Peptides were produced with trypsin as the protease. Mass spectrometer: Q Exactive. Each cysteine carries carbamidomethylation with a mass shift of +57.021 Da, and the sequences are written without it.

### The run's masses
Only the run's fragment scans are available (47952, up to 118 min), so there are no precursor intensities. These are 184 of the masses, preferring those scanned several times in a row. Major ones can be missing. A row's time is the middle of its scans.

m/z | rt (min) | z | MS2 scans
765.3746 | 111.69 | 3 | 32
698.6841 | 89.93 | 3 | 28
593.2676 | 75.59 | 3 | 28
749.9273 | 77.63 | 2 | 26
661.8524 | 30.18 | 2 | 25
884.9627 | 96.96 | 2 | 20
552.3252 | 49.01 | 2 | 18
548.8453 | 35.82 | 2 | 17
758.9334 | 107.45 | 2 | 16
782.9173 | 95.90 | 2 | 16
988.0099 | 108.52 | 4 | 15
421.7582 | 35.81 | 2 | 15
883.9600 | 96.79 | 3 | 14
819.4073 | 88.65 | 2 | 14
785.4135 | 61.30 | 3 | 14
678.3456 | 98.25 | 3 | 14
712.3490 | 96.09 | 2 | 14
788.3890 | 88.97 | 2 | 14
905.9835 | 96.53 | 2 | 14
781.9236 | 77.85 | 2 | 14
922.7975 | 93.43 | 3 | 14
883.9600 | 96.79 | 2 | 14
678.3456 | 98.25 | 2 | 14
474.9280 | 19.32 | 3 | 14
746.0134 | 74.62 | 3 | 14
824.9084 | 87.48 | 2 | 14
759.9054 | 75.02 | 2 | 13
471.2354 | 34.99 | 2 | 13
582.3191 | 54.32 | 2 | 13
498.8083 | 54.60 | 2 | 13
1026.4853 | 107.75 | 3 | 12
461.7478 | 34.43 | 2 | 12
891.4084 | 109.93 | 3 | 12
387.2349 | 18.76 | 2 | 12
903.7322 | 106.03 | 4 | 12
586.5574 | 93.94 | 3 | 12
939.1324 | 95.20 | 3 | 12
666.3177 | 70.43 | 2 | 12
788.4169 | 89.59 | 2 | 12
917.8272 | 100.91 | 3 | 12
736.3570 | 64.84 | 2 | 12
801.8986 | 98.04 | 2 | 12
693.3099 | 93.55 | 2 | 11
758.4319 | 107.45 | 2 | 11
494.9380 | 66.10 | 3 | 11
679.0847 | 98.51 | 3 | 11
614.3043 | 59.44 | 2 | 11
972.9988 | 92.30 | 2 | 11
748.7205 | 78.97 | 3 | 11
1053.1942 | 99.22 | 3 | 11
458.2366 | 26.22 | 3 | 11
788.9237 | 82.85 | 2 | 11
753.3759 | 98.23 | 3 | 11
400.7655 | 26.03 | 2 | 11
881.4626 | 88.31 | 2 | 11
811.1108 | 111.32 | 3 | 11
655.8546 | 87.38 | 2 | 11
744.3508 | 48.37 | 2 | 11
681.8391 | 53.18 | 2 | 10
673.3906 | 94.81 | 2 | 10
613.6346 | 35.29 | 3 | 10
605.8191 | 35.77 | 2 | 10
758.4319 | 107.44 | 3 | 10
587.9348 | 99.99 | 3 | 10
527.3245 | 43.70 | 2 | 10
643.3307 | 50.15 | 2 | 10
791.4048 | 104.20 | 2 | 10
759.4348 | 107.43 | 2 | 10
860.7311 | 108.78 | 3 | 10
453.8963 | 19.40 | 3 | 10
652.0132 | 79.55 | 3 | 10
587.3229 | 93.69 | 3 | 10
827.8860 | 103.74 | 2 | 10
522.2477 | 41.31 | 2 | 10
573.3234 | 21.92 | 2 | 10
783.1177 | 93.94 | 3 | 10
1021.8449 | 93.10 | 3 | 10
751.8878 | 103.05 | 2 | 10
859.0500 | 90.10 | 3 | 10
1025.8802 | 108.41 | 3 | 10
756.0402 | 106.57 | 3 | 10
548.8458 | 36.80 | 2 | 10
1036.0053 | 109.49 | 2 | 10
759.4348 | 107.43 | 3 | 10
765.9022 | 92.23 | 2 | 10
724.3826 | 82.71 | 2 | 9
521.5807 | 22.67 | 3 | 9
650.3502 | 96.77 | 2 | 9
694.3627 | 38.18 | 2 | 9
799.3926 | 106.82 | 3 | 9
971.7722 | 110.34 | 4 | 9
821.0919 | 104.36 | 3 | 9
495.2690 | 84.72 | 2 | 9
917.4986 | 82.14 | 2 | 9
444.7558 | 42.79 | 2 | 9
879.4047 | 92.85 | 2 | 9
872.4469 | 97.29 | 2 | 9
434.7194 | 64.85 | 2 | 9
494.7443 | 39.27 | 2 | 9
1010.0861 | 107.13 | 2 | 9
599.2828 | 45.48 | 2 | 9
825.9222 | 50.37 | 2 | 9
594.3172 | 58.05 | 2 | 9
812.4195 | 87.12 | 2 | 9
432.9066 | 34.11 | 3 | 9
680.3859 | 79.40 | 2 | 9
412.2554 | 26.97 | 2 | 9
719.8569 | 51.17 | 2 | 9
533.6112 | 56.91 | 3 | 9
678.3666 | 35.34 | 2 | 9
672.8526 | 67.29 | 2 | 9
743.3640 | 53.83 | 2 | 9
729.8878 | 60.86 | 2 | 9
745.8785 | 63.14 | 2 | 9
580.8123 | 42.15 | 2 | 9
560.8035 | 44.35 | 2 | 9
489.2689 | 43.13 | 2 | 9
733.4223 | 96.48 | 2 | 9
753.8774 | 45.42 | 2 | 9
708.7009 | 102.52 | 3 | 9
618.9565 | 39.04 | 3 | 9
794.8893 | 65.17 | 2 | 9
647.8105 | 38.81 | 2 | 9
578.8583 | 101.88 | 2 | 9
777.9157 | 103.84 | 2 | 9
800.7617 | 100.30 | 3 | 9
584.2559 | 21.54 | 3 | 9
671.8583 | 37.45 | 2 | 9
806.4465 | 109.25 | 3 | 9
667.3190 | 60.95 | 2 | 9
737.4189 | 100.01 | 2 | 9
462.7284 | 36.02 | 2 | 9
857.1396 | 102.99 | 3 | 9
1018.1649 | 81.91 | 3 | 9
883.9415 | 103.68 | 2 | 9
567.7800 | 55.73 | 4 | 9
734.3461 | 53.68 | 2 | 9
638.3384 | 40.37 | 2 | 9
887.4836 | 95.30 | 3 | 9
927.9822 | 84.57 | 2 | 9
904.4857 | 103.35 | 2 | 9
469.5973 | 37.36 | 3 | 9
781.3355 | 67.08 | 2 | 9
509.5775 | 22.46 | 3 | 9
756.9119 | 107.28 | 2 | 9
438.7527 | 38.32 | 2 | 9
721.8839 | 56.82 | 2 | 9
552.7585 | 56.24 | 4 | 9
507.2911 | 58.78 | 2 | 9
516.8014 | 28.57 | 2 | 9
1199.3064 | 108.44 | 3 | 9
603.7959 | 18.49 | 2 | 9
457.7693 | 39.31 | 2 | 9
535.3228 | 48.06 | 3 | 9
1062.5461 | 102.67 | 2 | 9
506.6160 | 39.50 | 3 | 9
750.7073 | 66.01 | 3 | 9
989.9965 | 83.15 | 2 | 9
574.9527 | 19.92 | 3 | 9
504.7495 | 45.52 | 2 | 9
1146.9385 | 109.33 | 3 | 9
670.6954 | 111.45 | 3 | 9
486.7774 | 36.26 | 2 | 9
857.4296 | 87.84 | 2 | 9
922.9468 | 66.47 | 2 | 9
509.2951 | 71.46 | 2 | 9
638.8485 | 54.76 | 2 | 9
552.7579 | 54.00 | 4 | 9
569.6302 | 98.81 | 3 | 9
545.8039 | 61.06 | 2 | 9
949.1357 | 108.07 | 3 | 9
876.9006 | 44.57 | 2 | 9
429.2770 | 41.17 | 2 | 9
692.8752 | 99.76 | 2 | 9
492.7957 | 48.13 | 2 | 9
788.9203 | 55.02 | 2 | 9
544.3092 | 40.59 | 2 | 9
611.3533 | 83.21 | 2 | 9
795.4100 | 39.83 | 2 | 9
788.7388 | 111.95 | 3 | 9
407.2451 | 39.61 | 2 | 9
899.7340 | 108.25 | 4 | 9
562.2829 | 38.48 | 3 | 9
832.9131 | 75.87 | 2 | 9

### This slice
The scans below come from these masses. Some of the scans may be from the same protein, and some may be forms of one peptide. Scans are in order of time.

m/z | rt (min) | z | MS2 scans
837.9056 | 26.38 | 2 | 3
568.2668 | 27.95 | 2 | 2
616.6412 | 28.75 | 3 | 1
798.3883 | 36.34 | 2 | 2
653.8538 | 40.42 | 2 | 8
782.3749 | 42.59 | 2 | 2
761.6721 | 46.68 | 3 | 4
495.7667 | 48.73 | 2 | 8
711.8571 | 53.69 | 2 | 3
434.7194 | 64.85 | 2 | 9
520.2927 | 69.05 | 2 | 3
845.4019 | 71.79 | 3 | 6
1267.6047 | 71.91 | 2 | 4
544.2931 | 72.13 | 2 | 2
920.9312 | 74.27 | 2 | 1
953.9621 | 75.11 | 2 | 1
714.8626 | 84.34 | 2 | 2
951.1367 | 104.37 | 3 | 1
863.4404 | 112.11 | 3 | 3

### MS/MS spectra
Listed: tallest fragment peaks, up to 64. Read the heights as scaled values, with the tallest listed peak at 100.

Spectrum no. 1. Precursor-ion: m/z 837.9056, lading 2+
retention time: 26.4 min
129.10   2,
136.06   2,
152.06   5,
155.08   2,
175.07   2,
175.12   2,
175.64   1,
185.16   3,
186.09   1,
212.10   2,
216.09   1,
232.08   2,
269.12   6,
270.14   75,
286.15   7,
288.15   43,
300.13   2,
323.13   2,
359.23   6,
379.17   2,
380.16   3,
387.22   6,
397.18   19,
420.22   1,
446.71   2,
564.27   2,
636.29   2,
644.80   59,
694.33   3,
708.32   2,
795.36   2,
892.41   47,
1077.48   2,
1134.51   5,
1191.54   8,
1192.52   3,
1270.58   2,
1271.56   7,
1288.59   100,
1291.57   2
Peak assignments:
1288.59 y11
644.80 y11 2+
694.33 y12 2+ +V
288.15 b3 +VTS
387.22 b4 +V
129.10 y1-H2O
1270.58 y11-H2O
1271.56 y11-NH3
270.14 b3-H2O
359.23 a4
Rank 1: VTSVSQFEGADIMYK
How sure: low

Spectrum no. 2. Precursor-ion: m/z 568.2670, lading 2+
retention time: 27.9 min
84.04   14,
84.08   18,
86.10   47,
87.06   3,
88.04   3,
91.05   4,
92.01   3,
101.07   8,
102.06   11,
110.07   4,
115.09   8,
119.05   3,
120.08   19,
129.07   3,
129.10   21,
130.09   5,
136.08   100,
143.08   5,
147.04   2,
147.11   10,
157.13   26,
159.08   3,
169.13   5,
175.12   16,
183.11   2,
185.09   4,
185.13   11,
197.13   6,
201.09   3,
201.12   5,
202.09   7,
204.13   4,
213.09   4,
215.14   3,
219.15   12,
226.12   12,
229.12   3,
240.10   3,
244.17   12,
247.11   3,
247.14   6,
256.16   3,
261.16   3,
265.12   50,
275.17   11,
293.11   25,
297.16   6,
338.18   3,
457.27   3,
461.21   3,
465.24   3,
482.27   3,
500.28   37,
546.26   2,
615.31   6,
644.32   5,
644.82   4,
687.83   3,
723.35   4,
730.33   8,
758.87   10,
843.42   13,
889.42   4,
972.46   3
Peak assignments:
147.11 y1 +K
204.13 y2 +G
275.17 y3 +A
500.28 y5 +PQ
615.31 y6 +D
730.33 y7 +D
843.42 y8 +L
972.46 y9 +E
293.11 b2 +YE
129.10 y1-H2O
130.09 y1-NH3
265.12 a2
129.07 internal-AG
185.09 internal-DP-CO
201.12 internal-LD-CO
213.09 internal-DP
226.12 internal-PQ
229.12 internal-LD
297.16 internal-PQA
84.04 imm(E-H2O)
84.08 imm(K-NH3)
86.10 imm(L/I)
88.04 imm(D)
101.07 imm(Q)
102.06 imm(E)
136.08 imm(Y)
Rank 1: YELDDPQAGK
How sure: high

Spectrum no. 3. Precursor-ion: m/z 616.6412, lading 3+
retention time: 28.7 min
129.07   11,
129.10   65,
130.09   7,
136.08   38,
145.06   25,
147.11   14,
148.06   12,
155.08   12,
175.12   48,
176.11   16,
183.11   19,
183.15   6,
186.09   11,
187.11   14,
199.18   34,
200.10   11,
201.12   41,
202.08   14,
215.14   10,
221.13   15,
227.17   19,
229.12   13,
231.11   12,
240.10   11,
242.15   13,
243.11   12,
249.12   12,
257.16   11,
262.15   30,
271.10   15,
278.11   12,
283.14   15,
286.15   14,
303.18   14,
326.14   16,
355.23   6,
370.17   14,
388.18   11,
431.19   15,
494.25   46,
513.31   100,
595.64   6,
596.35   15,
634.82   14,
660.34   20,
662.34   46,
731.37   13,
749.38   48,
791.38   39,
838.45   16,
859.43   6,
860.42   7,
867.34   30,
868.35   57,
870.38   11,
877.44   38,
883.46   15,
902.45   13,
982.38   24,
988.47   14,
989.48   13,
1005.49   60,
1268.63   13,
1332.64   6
Peak assignments:
175.12 y1 +R
303.18 y2 +Q
513.31 y4 +PI
257.16 y4 2+
660.34 y5 +M(ox)
902.45 y8 +GGQ
1332.64 y12
145.06 b2 +SG
202.08 b3 +G
388.18 b5 +SV
286.15 y2-NH3
596.35 y5-CH4SO
838.45 y8-CH4SO
1268.63 y12-CH4SO
271.10 b4-H2O
370.17 b5-H2O
243.11 internal-GGQ
431.19 internal-PGFE
Rank 1: SGGSVKPGFEGGQM(ox)PIQR
How sure: high

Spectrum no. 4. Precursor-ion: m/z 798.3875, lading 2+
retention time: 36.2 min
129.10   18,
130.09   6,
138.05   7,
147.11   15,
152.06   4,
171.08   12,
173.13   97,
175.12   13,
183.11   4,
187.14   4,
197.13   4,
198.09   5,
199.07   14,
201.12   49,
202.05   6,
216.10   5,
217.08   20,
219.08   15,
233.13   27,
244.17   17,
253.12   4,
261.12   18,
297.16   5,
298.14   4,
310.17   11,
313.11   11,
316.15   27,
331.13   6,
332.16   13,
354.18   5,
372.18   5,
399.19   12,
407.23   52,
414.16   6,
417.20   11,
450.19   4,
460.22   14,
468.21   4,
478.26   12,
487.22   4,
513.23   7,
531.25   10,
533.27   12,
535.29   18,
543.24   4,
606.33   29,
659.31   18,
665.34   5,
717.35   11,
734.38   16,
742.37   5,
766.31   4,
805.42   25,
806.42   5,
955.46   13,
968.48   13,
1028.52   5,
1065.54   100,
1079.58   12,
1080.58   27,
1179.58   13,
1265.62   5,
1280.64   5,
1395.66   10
Peak assignments:
147.11 y1 +K
310.17 y2 +Y
407.23 y3 +P
478.26 y4 +A
535.29 y5 +G
606.33 y6 +A
734.38 y7 +Q
805.42 y8 +A
968.48 y9 +Y
1065.54 y10 +P
533.27 y10 2+
1179.58 y11 +N
1280.64 y12 +T
1395.66 y13 +D
201.12 b2 +TV
316.15 b3 +D
417.20 b4 +T
129.10 y1-H2O
130.09 y1-NH3
717.35 y7-NH3
183.11 b2-H2O
298.14 b3-H2O
399.19 b4-H2O
513.23 b5-H2O
173.13 a2
198.09 internal-TN-H2O
199.07 internal-DT-H2O
216.10 internal-TN
217.08 internal-DT
233.13 internal-PY-CO
261.12 internal-PY
297.16 internal-AGAP
313.11 internal-DTN-H2O
331.13 internal-DTN
332.16 internal-PYA
460.22 internal-PYAQ
Rank 1: TVDTNPYAQAGAPYK
How sure: high

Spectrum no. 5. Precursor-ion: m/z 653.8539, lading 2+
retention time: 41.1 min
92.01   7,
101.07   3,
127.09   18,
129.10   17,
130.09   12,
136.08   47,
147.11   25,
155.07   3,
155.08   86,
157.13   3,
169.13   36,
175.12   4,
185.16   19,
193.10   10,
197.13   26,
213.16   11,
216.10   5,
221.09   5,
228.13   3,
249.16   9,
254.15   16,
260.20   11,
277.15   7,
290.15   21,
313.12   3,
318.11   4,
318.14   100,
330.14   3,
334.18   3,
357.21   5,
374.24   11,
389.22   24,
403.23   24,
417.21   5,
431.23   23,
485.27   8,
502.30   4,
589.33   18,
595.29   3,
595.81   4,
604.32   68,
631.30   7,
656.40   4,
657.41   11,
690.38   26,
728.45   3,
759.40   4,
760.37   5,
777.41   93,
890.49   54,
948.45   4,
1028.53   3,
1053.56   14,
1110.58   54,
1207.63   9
Peak assignments:
175.12 y1 +R
403.23 y3 +VE
502.30 y4 +V
589.33 y5 +S
277.15 b2 +LY
334.18 b3 +G
485.27 y4-NH3
249.16 a2
136.08 imm(Y)
Rank 1: LYGEAIASVVER
How sure: low

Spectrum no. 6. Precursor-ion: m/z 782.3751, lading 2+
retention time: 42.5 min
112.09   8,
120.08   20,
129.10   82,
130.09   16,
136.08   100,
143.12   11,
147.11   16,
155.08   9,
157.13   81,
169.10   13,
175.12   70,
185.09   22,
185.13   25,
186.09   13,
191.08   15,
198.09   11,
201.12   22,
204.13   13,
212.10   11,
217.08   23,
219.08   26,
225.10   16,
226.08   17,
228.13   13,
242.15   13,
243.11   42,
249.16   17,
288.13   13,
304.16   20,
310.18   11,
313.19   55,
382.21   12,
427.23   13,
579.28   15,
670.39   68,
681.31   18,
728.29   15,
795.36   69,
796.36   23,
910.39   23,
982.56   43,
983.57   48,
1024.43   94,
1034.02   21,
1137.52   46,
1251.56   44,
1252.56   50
Peak assignments:
175.12 y1 +R
304.16 y2 +E
579.28 y4 +FQ
795.36 y6 +SE
910.39 y7 +D
1024.43 y8 +N
1137.52 y9 +L
1251.56 y10 +N
185.13 b2 +AI
313.19 b3 +Q
427.23 b4 +N
681.31 y11-H2O 2+
157.13 a2
217.08 internal-SE
228.13 internal-NL
242.15 internal-IQ
243.11 internal-QN
112.09 imm(R-NH3)
120.08 imm(F)
1252.56 y10 iso1
Rank 1: AIQNLNDSEFQER
How sure: high

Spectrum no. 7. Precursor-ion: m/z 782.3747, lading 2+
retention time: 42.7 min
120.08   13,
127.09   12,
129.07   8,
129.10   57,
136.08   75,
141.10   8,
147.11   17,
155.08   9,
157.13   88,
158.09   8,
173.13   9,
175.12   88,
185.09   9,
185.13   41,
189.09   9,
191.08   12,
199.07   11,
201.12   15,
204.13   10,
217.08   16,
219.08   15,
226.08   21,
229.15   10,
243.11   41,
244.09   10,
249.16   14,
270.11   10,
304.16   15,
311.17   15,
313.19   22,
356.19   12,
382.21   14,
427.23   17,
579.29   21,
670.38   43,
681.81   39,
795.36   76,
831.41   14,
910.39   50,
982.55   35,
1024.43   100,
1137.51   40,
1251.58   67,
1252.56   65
Same precursor as scan 6 and at about the same time. Recurring here: that scan's b4, y1, y2, y4, y6, y7, y8 and y9.
Peak assignments:
175.12 y1 +R
304.16 y2 +E
579.29 y4 +FQ
795.36 y6 +SE
910.39 y7 +D
1024.43 y8 +N
1137.51 y9 +L
185.13 b2 +AI
313.19 b3 +Q
427.23 b4 +N
158.09 y1-NH3
681.81 y11-NH3 2+
157.13 a2
189.09 internal-SE-CO
199.07 internal-SE-H2O
217.08 internal-SE
243.11 internal-QN
356.19 internal-IQN
120.08 imm(F)
Rank 1: AIQNLNDSEFQER
How sure: high

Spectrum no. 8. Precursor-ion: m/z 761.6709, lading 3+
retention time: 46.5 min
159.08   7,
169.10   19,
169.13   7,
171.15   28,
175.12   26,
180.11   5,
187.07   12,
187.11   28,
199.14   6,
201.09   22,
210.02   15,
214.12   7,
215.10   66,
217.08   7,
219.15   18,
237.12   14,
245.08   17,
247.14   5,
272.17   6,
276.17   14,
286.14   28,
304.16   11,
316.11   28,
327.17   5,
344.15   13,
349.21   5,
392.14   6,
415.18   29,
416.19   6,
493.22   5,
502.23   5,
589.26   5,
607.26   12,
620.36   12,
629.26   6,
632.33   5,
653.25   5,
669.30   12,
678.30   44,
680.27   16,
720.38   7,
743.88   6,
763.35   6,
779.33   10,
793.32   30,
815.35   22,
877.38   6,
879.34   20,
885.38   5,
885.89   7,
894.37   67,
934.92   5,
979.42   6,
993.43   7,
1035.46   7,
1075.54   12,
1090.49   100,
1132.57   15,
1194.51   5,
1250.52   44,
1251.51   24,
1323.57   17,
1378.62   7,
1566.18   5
Peak assignments:
175.12 y1 +R
493.22 y4 +CTG
607.26 y5 +N
678.30 y6 +A
793.32 y7 +D
894.37 y8 +T
993.43 y9 +V
1090.49 y10 +P
1250.52 y11 +C
1378.62 y12 +K
763.35 y13 2+ +F
885.38 y15 2+ +DE
934.92 y16 2+ +V
215.10 b2 +VD
286.14 b3 +A
415.18 b4 +E
589.26 y5-H2O
187.11 a2
159.08 internal-TG
187.07 internal-DA
201.09 internal-AE
217.08 internal-TD
245.08 internal-DE
276.17 internal-FK
316.11 internal-DAE
344.15 internal-EVD
392.14 internal-DEF
885.89 y15 2+ iso1
Rank 1: VDAEVDEFKCPVTDANCTGR
How sure: high

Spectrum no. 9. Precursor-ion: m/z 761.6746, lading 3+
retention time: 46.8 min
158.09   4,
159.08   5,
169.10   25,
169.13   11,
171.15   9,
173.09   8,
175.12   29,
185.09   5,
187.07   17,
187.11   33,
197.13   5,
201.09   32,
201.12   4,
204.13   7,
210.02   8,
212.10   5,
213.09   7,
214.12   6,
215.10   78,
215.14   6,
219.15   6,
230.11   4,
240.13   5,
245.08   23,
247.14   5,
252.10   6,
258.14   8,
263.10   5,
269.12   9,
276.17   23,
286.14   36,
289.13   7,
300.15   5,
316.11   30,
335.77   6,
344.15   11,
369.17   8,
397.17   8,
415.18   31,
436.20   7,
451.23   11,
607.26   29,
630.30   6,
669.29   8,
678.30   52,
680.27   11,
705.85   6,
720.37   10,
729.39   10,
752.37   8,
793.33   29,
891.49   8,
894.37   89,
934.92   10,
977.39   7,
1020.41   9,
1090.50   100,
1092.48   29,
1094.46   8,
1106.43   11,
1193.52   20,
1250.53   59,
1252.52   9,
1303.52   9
Same precursor as scan 8 and at about the same time. Recurring here: that scan's y1, y5, y6, y7, y8, y10, y11 and y16 2+.
Peak assignments:
175.12 y1 +R
607.26 y5
678.30 y6 +A
793.33 y7 +D
397.17 y7 2+
894.37 y8 +T
1090.50 y10 +PV
1250.53 y11 +C
934.92 y16 2+
1092.48 y19 2+ +DAE
215.10 b2 +VD
286.14 b3 +A
415.18 b4 +E
1193.52 b10
158.09 y1-NH3
187.11 a2
258.14 a3
159.08 internal-TG
169.13 internal-PV-CO
173.09 internal-AE-CO
187.07 internal-DA
197.13 internal-PV
201.09 internal-AE
201.12 internal-VT
245.08 internal-DE
276.17 internal-FK
300.15 internal-AEV
316.11 internal-DAE
344.15 internal-EVD
436.20 internal-FKC
Rank 1: VDAEVDEFKCPVTDANCTGR
How sure: high

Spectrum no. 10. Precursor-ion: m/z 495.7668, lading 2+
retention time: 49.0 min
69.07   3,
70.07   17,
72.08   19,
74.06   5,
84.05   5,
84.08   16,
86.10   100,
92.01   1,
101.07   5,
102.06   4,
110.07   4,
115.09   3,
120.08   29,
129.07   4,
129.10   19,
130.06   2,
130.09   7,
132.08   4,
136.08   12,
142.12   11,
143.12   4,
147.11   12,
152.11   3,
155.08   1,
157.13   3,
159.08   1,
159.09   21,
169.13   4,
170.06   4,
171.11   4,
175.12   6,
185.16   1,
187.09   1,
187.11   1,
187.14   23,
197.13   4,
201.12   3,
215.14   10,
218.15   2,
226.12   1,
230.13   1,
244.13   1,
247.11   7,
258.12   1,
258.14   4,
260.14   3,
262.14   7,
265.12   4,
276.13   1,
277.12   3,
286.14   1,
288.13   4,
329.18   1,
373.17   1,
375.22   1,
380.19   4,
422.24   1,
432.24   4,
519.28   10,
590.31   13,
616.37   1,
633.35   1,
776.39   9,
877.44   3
Peak assignments:
147.11 y1 +K
262.14 y2 +D
375.22 y3 +L
432.24 y4 +G
519.28 y5 +S
260.14 y5 2+
590.31 y6 +A
776.39 y7 +W
877.44 y8 +T
215.14 b2 +IT
129.10 y1-H2O
130.09 y1-NH3
244.13 y2-H2O
380.19 y7-NH3 2+
197.13 b2-H2O
187.14 a2
143.12 internal-GL-CO
159.08 internal-AS
171.11 internal-GL
258.14 internal-SGL
286.14 internal-GLD
288.13 internal-TW
329.18 internal-ASGL
373.17 internal-SGLD
74.06 imm(T)
84.08 imm(K-NH3)
86.10 imm(L/I)
159.09 imm(W)
Rank 1: ITWASGLDK
How sure: high

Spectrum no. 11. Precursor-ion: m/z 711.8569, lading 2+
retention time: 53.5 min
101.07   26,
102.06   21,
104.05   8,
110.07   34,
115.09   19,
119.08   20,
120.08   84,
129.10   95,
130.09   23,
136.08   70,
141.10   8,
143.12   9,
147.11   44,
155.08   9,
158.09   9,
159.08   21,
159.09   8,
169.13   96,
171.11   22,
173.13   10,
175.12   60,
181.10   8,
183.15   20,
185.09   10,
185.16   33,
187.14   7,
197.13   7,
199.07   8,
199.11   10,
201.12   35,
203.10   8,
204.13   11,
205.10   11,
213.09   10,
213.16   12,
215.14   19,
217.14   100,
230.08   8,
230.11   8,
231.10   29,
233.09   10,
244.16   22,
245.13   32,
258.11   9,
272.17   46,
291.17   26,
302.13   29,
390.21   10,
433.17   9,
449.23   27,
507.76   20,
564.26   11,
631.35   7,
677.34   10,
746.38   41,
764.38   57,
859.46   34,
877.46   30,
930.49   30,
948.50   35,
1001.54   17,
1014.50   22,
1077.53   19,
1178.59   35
Peak assignments:
175.12 y1 +R
390.21 y4 +GGT
631.35 y6 +QL
746.38 y7 +D
859.46 y8 +I
930.49 y9 +A
1001.54 y10 +A
205.10 b2 +FG
158.09 y1-NH3
1014.50 b10-H2O
101.07 imm(Q)
120.08 imm(F)
Rank 1: FGTDAAIDQLGGTR at M+1
How sure: high

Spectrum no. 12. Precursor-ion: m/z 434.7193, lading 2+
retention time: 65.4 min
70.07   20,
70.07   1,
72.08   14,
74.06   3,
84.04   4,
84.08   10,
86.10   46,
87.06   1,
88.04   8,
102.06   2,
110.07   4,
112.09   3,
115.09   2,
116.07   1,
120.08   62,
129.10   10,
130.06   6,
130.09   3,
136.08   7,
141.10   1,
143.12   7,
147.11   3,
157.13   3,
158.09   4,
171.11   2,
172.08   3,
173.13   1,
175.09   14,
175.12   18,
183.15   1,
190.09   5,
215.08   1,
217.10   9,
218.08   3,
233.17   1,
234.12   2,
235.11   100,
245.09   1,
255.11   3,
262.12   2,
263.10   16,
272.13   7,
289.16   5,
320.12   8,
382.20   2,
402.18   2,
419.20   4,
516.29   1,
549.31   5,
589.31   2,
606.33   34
Peak assignments: none made
Rank 1: no reliable match

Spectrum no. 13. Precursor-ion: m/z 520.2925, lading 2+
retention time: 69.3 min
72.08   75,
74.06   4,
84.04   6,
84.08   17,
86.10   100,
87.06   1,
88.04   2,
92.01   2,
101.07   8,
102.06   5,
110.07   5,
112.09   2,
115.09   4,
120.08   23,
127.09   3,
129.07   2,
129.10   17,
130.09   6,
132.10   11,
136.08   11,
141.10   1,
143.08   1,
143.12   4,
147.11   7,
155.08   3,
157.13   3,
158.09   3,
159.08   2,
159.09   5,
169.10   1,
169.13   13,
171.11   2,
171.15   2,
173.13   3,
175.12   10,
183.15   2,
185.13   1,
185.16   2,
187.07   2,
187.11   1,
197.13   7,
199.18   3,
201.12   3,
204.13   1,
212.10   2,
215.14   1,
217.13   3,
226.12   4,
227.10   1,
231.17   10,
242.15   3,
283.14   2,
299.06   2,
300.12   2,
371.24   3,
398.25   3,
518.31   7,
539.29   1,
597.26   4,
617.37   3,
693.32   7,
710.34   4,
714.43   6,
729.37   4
Peak assignments:
132.10 y1 +L
231.17 y2 +V
155.08 b2 +GP
283.14 b3 +Q
597.26 b6 +AEN
710.34 b7 +I
693.32 b7-NH3
127.09 a2
226.12 internal-PQ
72.08 imm(V)
84.04 imm(E-H2O)
86.10 imm(L/I)
87.06 imm(N)
101.07 imm(Q)
102.06 imm(E)
Rank 1: GPQAENIVVL
How sure: high

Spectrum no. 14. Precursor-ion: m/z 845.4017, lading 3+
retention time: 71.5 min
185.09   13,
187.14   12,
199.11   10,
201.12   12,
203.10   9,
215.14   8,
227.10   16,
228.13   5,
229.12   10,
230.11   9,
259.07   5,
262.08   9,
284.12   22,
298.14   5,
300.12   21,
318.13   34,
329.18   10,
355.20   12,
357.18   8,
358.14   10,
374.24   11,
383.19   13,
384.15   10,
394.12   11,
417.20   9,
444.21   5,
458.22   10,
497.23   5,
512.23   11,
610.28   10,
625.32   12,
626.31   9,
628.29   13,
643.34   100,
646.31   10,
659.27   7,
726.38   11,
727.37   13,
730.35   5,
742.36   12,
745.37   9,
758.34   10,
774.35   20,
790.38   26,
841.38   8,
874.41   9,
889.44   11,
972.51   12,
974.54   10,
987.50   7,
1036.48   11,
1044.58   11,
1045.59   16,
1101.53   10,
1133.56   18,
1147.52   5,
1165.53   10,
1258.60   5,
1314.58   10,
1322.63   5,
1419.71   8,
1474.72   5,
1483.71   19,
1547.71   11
Peak assignments:
374.24 y3 +NLK
643.34 y6 +PGD
790.38 y7 +M(ox)
889.44 y8 +V
1036.48 y9 +M(ox)
1165.53 y10 +E
1547.71 y14
774.35 y14 2+
203.10 b2 +TT
318.13 b3 +D
417.20 b4 +V
646.31 b7 +TGA
745.37 b8 +V
874.41 b9 +E
987.50 b10 +L
625.32 y6-H2O
626.31 y6-NH3
726.38 y7-CH4SO
1147.52 y10-H2O
1483.71 y14-CH4SO
742.36 y14-CH4SO 2+
185.09 b2-H2O
300.12 b3-H2O
628.29 b7-H2O
727.37 b8-H2O
199.11 internal-PE-CO
201.12 internal-VT
227.10 internal-PE
228.13 internal-NL
229.12 internal-VE
230.11 internal-TGA
284.12 internal-PEG
329.18 internal-VTGA
357.18 internal-GAVE
383.19 internal-PEGV
384.15 internal-PGDN
497.23 internal-PGDNL
512.23 internal-PEGVE
659.27 internal-PEGVEM(ox)
Rank 1: TTDVTGAVELPEGVEM(ox)VM(ox)PGDNLK
How sure: high

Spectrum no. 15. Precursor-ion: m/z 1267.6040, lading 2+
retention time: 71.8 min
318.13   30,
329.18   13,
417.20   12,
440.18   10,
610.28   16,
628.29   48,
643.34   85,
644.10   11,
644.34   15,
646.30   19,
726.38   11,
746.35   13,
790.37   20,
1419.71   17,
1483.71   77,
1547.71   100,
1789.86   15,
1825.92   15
Same neutral mass as scan 14, in a different charge state and at about the same time. Shared peaks include scan 14's b3, b4, b7, y6, y7 and y14.
Peak assignments:
643.34 y6
790.37 y7 +M(ox)
1547.71 y14
1789.86 y16 +EL
318.13 b3 +TTD
417.20 b4 +V
646.30 b7 +TGA
726.38 y7-CH4SO
1483.71 y14-CH4SO
628.29 b7-H2O
329.18 internal-VTGA
Rank 1: TTDVTGAVELPEGVEM(ox)VM(ox)PGDNLK
How sure: fairly high

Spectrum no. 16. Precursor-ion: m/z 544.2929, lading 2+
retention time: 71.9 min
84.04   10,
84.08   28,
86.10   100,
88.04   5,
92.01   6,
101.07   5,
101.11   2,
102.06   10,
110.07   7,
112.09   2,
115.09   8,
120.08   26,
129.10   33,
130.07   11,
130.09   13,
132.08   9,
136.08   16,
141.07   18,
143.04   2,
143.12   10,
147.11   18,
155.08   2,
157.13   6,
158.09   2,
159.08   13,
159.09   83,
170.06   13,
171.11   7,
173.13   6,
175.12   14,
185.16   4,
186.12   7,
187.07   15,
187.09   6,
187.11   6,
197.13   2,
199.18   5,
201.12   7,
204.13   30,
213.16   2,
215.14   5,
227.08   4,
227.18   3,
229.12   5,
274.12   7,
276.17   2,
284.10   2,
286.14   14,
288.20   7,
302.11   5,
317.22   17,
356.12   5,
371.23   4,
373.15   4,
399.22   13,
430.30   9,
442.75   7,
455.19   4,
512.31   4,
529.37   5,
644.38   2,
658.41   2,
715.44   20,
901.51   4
Peak assignments:
147.11 y1 +K
204.13 y2 +G
317.22 y3 +I
430.30 y4 +L
529.37 y5 +V
658.41 y6 +E
715.44 y7 +G
901.51 y8 +W
187.07 b2 +AD
373.15 b3 +W
129.10 y1-H2O
130.09 y1-NH3
186.12 y2-H2O
187.11 y2-NH3
442.75 y8-NH3 2+
159.08 a2
143.12 internal-IG-CO
171.11 internal-IG
185.16 internal-VL-CO
199.18 internal-LI-CO
201.12 internal-EV-CO
213.16 internal-VL
227.18 internal-LI
229.12 internal-EV
274.12 internal-DW-CO
286.14 internal-GEV
302.11 internal-DW
399.22 internal-GEVL
84.04 imm(E-H2O)
84.08 imm(K-NH3)
86.10 imm(L/I)
88.04 imm(D)
101.11 imm(K)
102.06 imm(E)
159.09 imm(W)
Rank 1: ADWGEVLIGK
How sure: high

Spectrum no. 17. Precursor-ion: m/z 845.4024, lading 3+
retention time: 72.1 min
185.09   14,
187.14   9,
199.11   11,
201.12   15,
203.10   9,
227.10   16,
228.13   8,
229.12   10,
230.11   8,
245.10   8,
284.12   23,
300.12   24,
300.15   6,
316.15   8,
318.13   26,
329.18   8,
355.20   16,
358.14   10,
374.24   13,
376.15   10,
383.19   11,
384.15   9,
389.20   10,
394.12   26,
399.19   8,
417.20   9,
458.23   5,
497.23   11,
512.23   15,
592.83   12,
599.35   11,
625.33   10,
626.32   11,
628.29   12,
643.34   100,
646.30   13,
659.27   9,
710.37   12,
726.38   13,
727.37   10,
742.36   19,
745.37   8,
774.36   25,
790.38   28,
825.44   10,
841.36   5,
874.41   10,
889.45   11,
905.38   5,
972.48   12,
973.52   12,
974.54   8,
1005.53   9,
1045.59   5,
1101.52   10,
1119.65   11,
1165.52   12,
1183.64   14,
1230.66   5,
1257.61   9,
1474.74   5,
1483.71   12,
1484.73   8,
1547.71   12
The same precursor as scan 14. Recurring here: scan 14's b9, y3, y6, y7, y8, y10, y14 and y14 2+.
Peak assignments:
374.24 y3 +NLK
643.34 y6 +PGD
790.38 y7 +M(ox)
889.45 y8 +V
1165.52 y10 +EM(ox)
1547.71 y14
774.36 y14 2+
203.10 b2 +TT
318.13 b3 +D
417.20 b4 +V
646.30 b7 +TGA
745.37 b8 +V
874.41 b9 +E
625.33 y6-H2O
626.32 y6-NH3
726.38 y7-CH4SO
825.44 y8-CH4SO
972.48 y9-CH4SO
1101.52 y10-CH4SO
1257.61 y12-CH4SO
1483.71 y14-CH4SO
742.36 y14-CH4SO 2+
185.09 b2-H2O
300.12 b3-H2O
399.19 b4-H2O
628.29 b7-H2O
727.37 b8-H2O
389.20 a4
199.11 internal-PE-CO
201.12 internal-VT
227.10 internal-PE
228.13 internal-NL
229.12 internal-VE
230.11 internal-TGA
245.10 internal-M(ox)P
284.12 internal-PEG
300.15 internal-AVE
316.15 internal-TDV
329.18 internal-VTGA
358.14 internal-VEM(ox)-H2O
376.15 internal-VEM(ox)
383.19 internal-PEGV
384.15 internal-PGDN
497.23 internal-PGDNL
512.23 internal-PEGVE
659.27 internal-PEGVEM(ox)
Rank 1: TTDVTGAVELPEGVEM(ox)VM(ox)PGDNLK
How sure: high

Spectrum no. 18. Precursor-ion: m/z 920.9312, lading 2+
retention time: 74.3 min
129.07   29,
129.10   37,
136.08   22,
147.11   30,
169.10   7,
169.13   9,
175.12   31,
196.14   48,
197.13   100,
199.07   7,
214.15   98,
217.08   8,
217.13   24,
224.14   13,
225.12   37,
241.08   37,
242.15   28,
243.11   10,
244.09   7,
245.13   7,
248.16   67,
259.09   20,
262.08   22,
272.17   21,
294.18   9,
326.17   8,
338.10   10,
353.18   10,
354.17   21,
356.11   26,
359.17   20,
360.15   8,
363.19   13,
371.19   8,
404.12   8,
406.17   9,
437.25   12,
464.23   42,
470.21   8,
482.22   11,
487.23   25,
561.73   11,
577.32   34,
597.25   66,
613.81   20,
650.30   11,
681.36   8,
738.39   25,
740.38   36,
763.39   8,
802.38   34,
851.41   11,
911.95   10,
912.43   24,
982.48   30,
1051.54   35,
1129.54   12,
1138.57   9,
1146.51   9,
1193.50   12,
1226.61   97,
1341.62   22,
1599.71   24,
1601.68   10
Peak assignments:
147.11 y1 +K
248.16 y2 +T
363.19 y3 +D
464.23 y4 +T
577.32 y5 +L
740.38 y6 +Y
982.48 y8 +NQ
1129.54 y9 +F
1226.61 y10 +P
613.81 y10 2+
1341.62 y11 +D
1599.71 y13 +EE
242.15 b2 +QI
371.19 b3 +E
129.10 y1-H2O
851.41 y7-NH3
224.14 b2-H2O
225.12 b2-NH3
353.18 b3-H2O
354.17 b3-NH3
482.22 b4-H2O
597.25 b5-H2O
214.15 a2
199.07 internal-TD-H2O
217.08 internal-TD
217.13 internal-PF-CO
241.08 internal-EE-H2O
243.11 internal-NQ
245.13 internal-PF
259.09 internal-EE
359.17 internal-PFN
360.15 internal-DPF
406.17 internal-NQY
487.23 internal-PFNQ
136.08 imm(Y)
Rank 1: QIEEDPFNQYLTDTK
How sure: high

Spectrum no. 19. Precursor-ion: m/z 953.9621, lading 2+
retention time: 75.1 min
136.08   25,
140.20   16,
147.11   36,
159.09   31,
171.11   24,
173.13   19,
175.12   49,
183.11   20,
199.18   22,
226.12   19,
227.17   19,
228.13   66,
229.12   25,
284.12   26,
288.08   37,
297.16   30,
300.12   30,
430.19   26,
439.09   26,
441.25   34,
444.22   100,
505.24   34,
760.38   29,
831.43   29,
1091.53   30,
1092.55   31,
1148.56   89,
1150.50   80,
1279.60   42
Peak assignments:
147.11 y1 +K
760.38 y7
831.43 y8 +A
1091.53 y10 +PY
1148.56 y11 +G
1279.60 y12 +M
430.19 b5
284.12 b3-H2O
228.13 internal-VGA
136.08 imm(Y)
Rank 1: DSVGAVVMGPYADLQEGAK
How sure: fairly high

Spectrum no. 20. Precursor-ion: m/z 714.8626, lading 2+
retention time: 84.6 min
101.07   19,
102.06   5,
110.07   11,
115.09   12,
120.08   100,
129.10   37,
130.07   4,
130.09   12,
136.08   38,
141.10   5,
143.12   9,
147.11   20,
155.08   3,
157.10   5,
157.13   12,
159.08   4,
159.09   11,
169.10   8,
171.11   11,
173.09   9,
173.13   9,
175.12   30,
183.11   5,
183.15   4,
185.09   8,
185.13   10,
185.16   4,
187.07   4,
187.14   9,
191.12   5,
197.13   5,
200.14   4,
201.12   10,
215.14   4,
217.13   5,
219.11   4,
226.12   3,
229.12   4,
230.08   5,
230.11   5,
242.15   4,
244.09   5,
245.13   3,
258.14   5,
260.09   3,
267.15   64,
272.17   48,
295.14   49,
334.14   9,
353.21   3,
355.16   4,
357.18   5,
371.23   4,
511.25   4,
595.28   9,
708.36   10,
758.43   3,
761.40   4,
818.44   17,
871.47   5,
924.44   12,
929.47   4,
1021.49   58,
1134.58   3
Peak assignments:
175.12 y1 +R
595.28 y5
708.36 y6 +L
924.44 y8 +SE
1021.49 y9 +P
511.25 y9 2+
1134.58 y10 +I
295.14 b2 +FF
267.15 a2
157.10 internal-PS-CO
157.13 internal-LA-CO
159.08 internal-GE-CO
185.09 internal-PS
185.13 internal-LA
187.07 internal-GE
102.06 imm(E)
120.08 imm(F)
136.08 imm(Y)
Rank 1: FFIPSELAYGER
How sure: high

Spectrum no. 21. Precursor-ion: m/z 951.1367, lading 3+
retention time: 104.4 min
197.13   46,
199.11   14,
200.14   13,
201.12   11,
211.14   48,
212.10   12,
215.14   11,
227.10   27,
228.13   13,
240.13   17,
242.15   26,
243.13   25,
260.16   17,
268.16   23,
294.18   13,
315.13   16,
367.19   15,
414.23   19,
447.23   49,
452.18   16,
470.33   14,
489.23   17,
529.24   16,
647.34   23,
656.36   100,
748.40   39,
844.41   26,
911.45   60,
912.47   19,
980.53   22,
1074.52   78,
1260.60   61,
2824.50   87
Peak assignments:
447.23 y4
647.34 y6 +TV
748.40 y7 +T
911.45 y8 +Y
1074.52 y9 +Y
1260.60 y10 +W
656.36 b7
980.53 b10 +PIN
529.24 y9-NH3 2+
199.11 internal-EP-CO
200.14 internal-IN-CO
201.12 internal-TV
211.14 internal-PI
212.10 internal-NP
227.10 internal-EP
228.13 internal-IN
Rank 1: LLGSVGEPINPEAWQWYYTTVGQSR
How sure: fairly high

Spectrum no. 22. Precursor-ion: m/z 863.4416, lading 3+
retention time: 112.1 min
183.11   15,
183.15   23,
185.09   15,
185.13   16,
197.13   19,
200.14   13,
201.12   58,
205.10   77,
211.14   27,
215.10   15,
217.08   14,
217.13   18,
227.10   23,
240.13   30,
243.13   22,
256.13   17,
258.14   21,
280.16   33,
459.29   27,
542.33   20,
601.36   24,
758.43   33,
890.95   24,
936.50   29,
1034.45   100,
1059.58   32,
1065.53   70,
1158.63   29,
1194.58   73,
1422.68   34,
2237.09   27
Peak assignments:
459.29 y5
758.43 y8 +AID
1059.58 y11 +DSV
1158.63 y12 +V
1034.45 b9
1065.53 b20 2+
200.14 y2-H2O
201.12 y2-NH3
258.14 y3-NH3
Rank 1: RSENFESPSPLSVVDSVAIDALGAK
How sure: low

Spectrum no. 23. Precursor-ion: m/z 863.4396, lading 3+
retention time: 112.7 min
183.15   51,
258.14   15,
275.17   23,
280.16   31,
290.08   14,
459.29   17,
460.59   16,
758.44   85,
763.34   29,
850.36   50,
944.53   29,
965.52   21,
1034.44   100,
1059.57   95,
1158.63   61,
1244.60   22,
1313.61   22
Peak assignments:
275.17 y3 +GAK
459.29 y5 +AL
758.44 y8 +AID
944.53 y10 +SV
1059.57 y11 +D
1158.63 y12 +V
763.34 b6
850.36 b7 +S
1034.44 b9 +PS
1244.60 b11 +PL
258.14 y3-NH3
1313.61 b12-H2O
Rank 1: RSENFESPSPLSVVDSVAIDALGAK
How sure: fairly high

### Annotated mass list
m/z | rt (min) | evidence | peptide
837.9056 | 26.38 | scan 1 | VTSVSQFEGADIMYK (uncertain)
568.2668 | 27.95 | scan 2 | YELDDPQAGK
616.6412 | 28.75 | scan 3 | SGGSVKPGFEGGQM(ox)PIQR
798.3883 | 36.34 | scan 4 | TVDTNPYAQAGAPYK
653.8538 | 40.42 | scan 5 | LYGEAIASVVER (uncertain)
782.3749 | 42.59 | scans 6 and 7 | AIQNLNDSEFQER
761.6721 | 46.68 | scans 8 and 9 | VDAEVDEFKCPVTDANCTGR
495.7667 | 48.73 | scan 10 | ITWASGLDK
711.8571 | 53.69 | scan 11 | FGTDAAIDQLGGTR at M+1
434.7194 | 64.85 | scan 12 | not assigned
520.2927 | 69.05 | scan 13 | GPQAENIVVL
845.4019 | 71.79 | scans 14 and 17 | TTDVTGAVELPEGVEM(ox)VM(ox)PGDNLK
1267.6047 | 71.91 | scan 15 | TTDVTGAVELPEGVEM(ox)VM(ox)PGDNLK
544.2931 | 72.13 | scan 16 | ADWGEVLIGK
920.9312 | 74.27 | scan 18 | QIEEDPFNQYLTDTK
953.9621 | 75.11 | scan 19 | DSVGAVVMGPYADLQEGAK
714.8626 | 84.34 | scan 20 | FFIPSELAYGER
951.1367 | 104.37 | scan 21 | LLGSVGEPINPEAWQWYYTTVGQSR
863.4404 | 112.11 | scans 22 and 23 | RSENFESPSPLSVVDSVAIDALGAK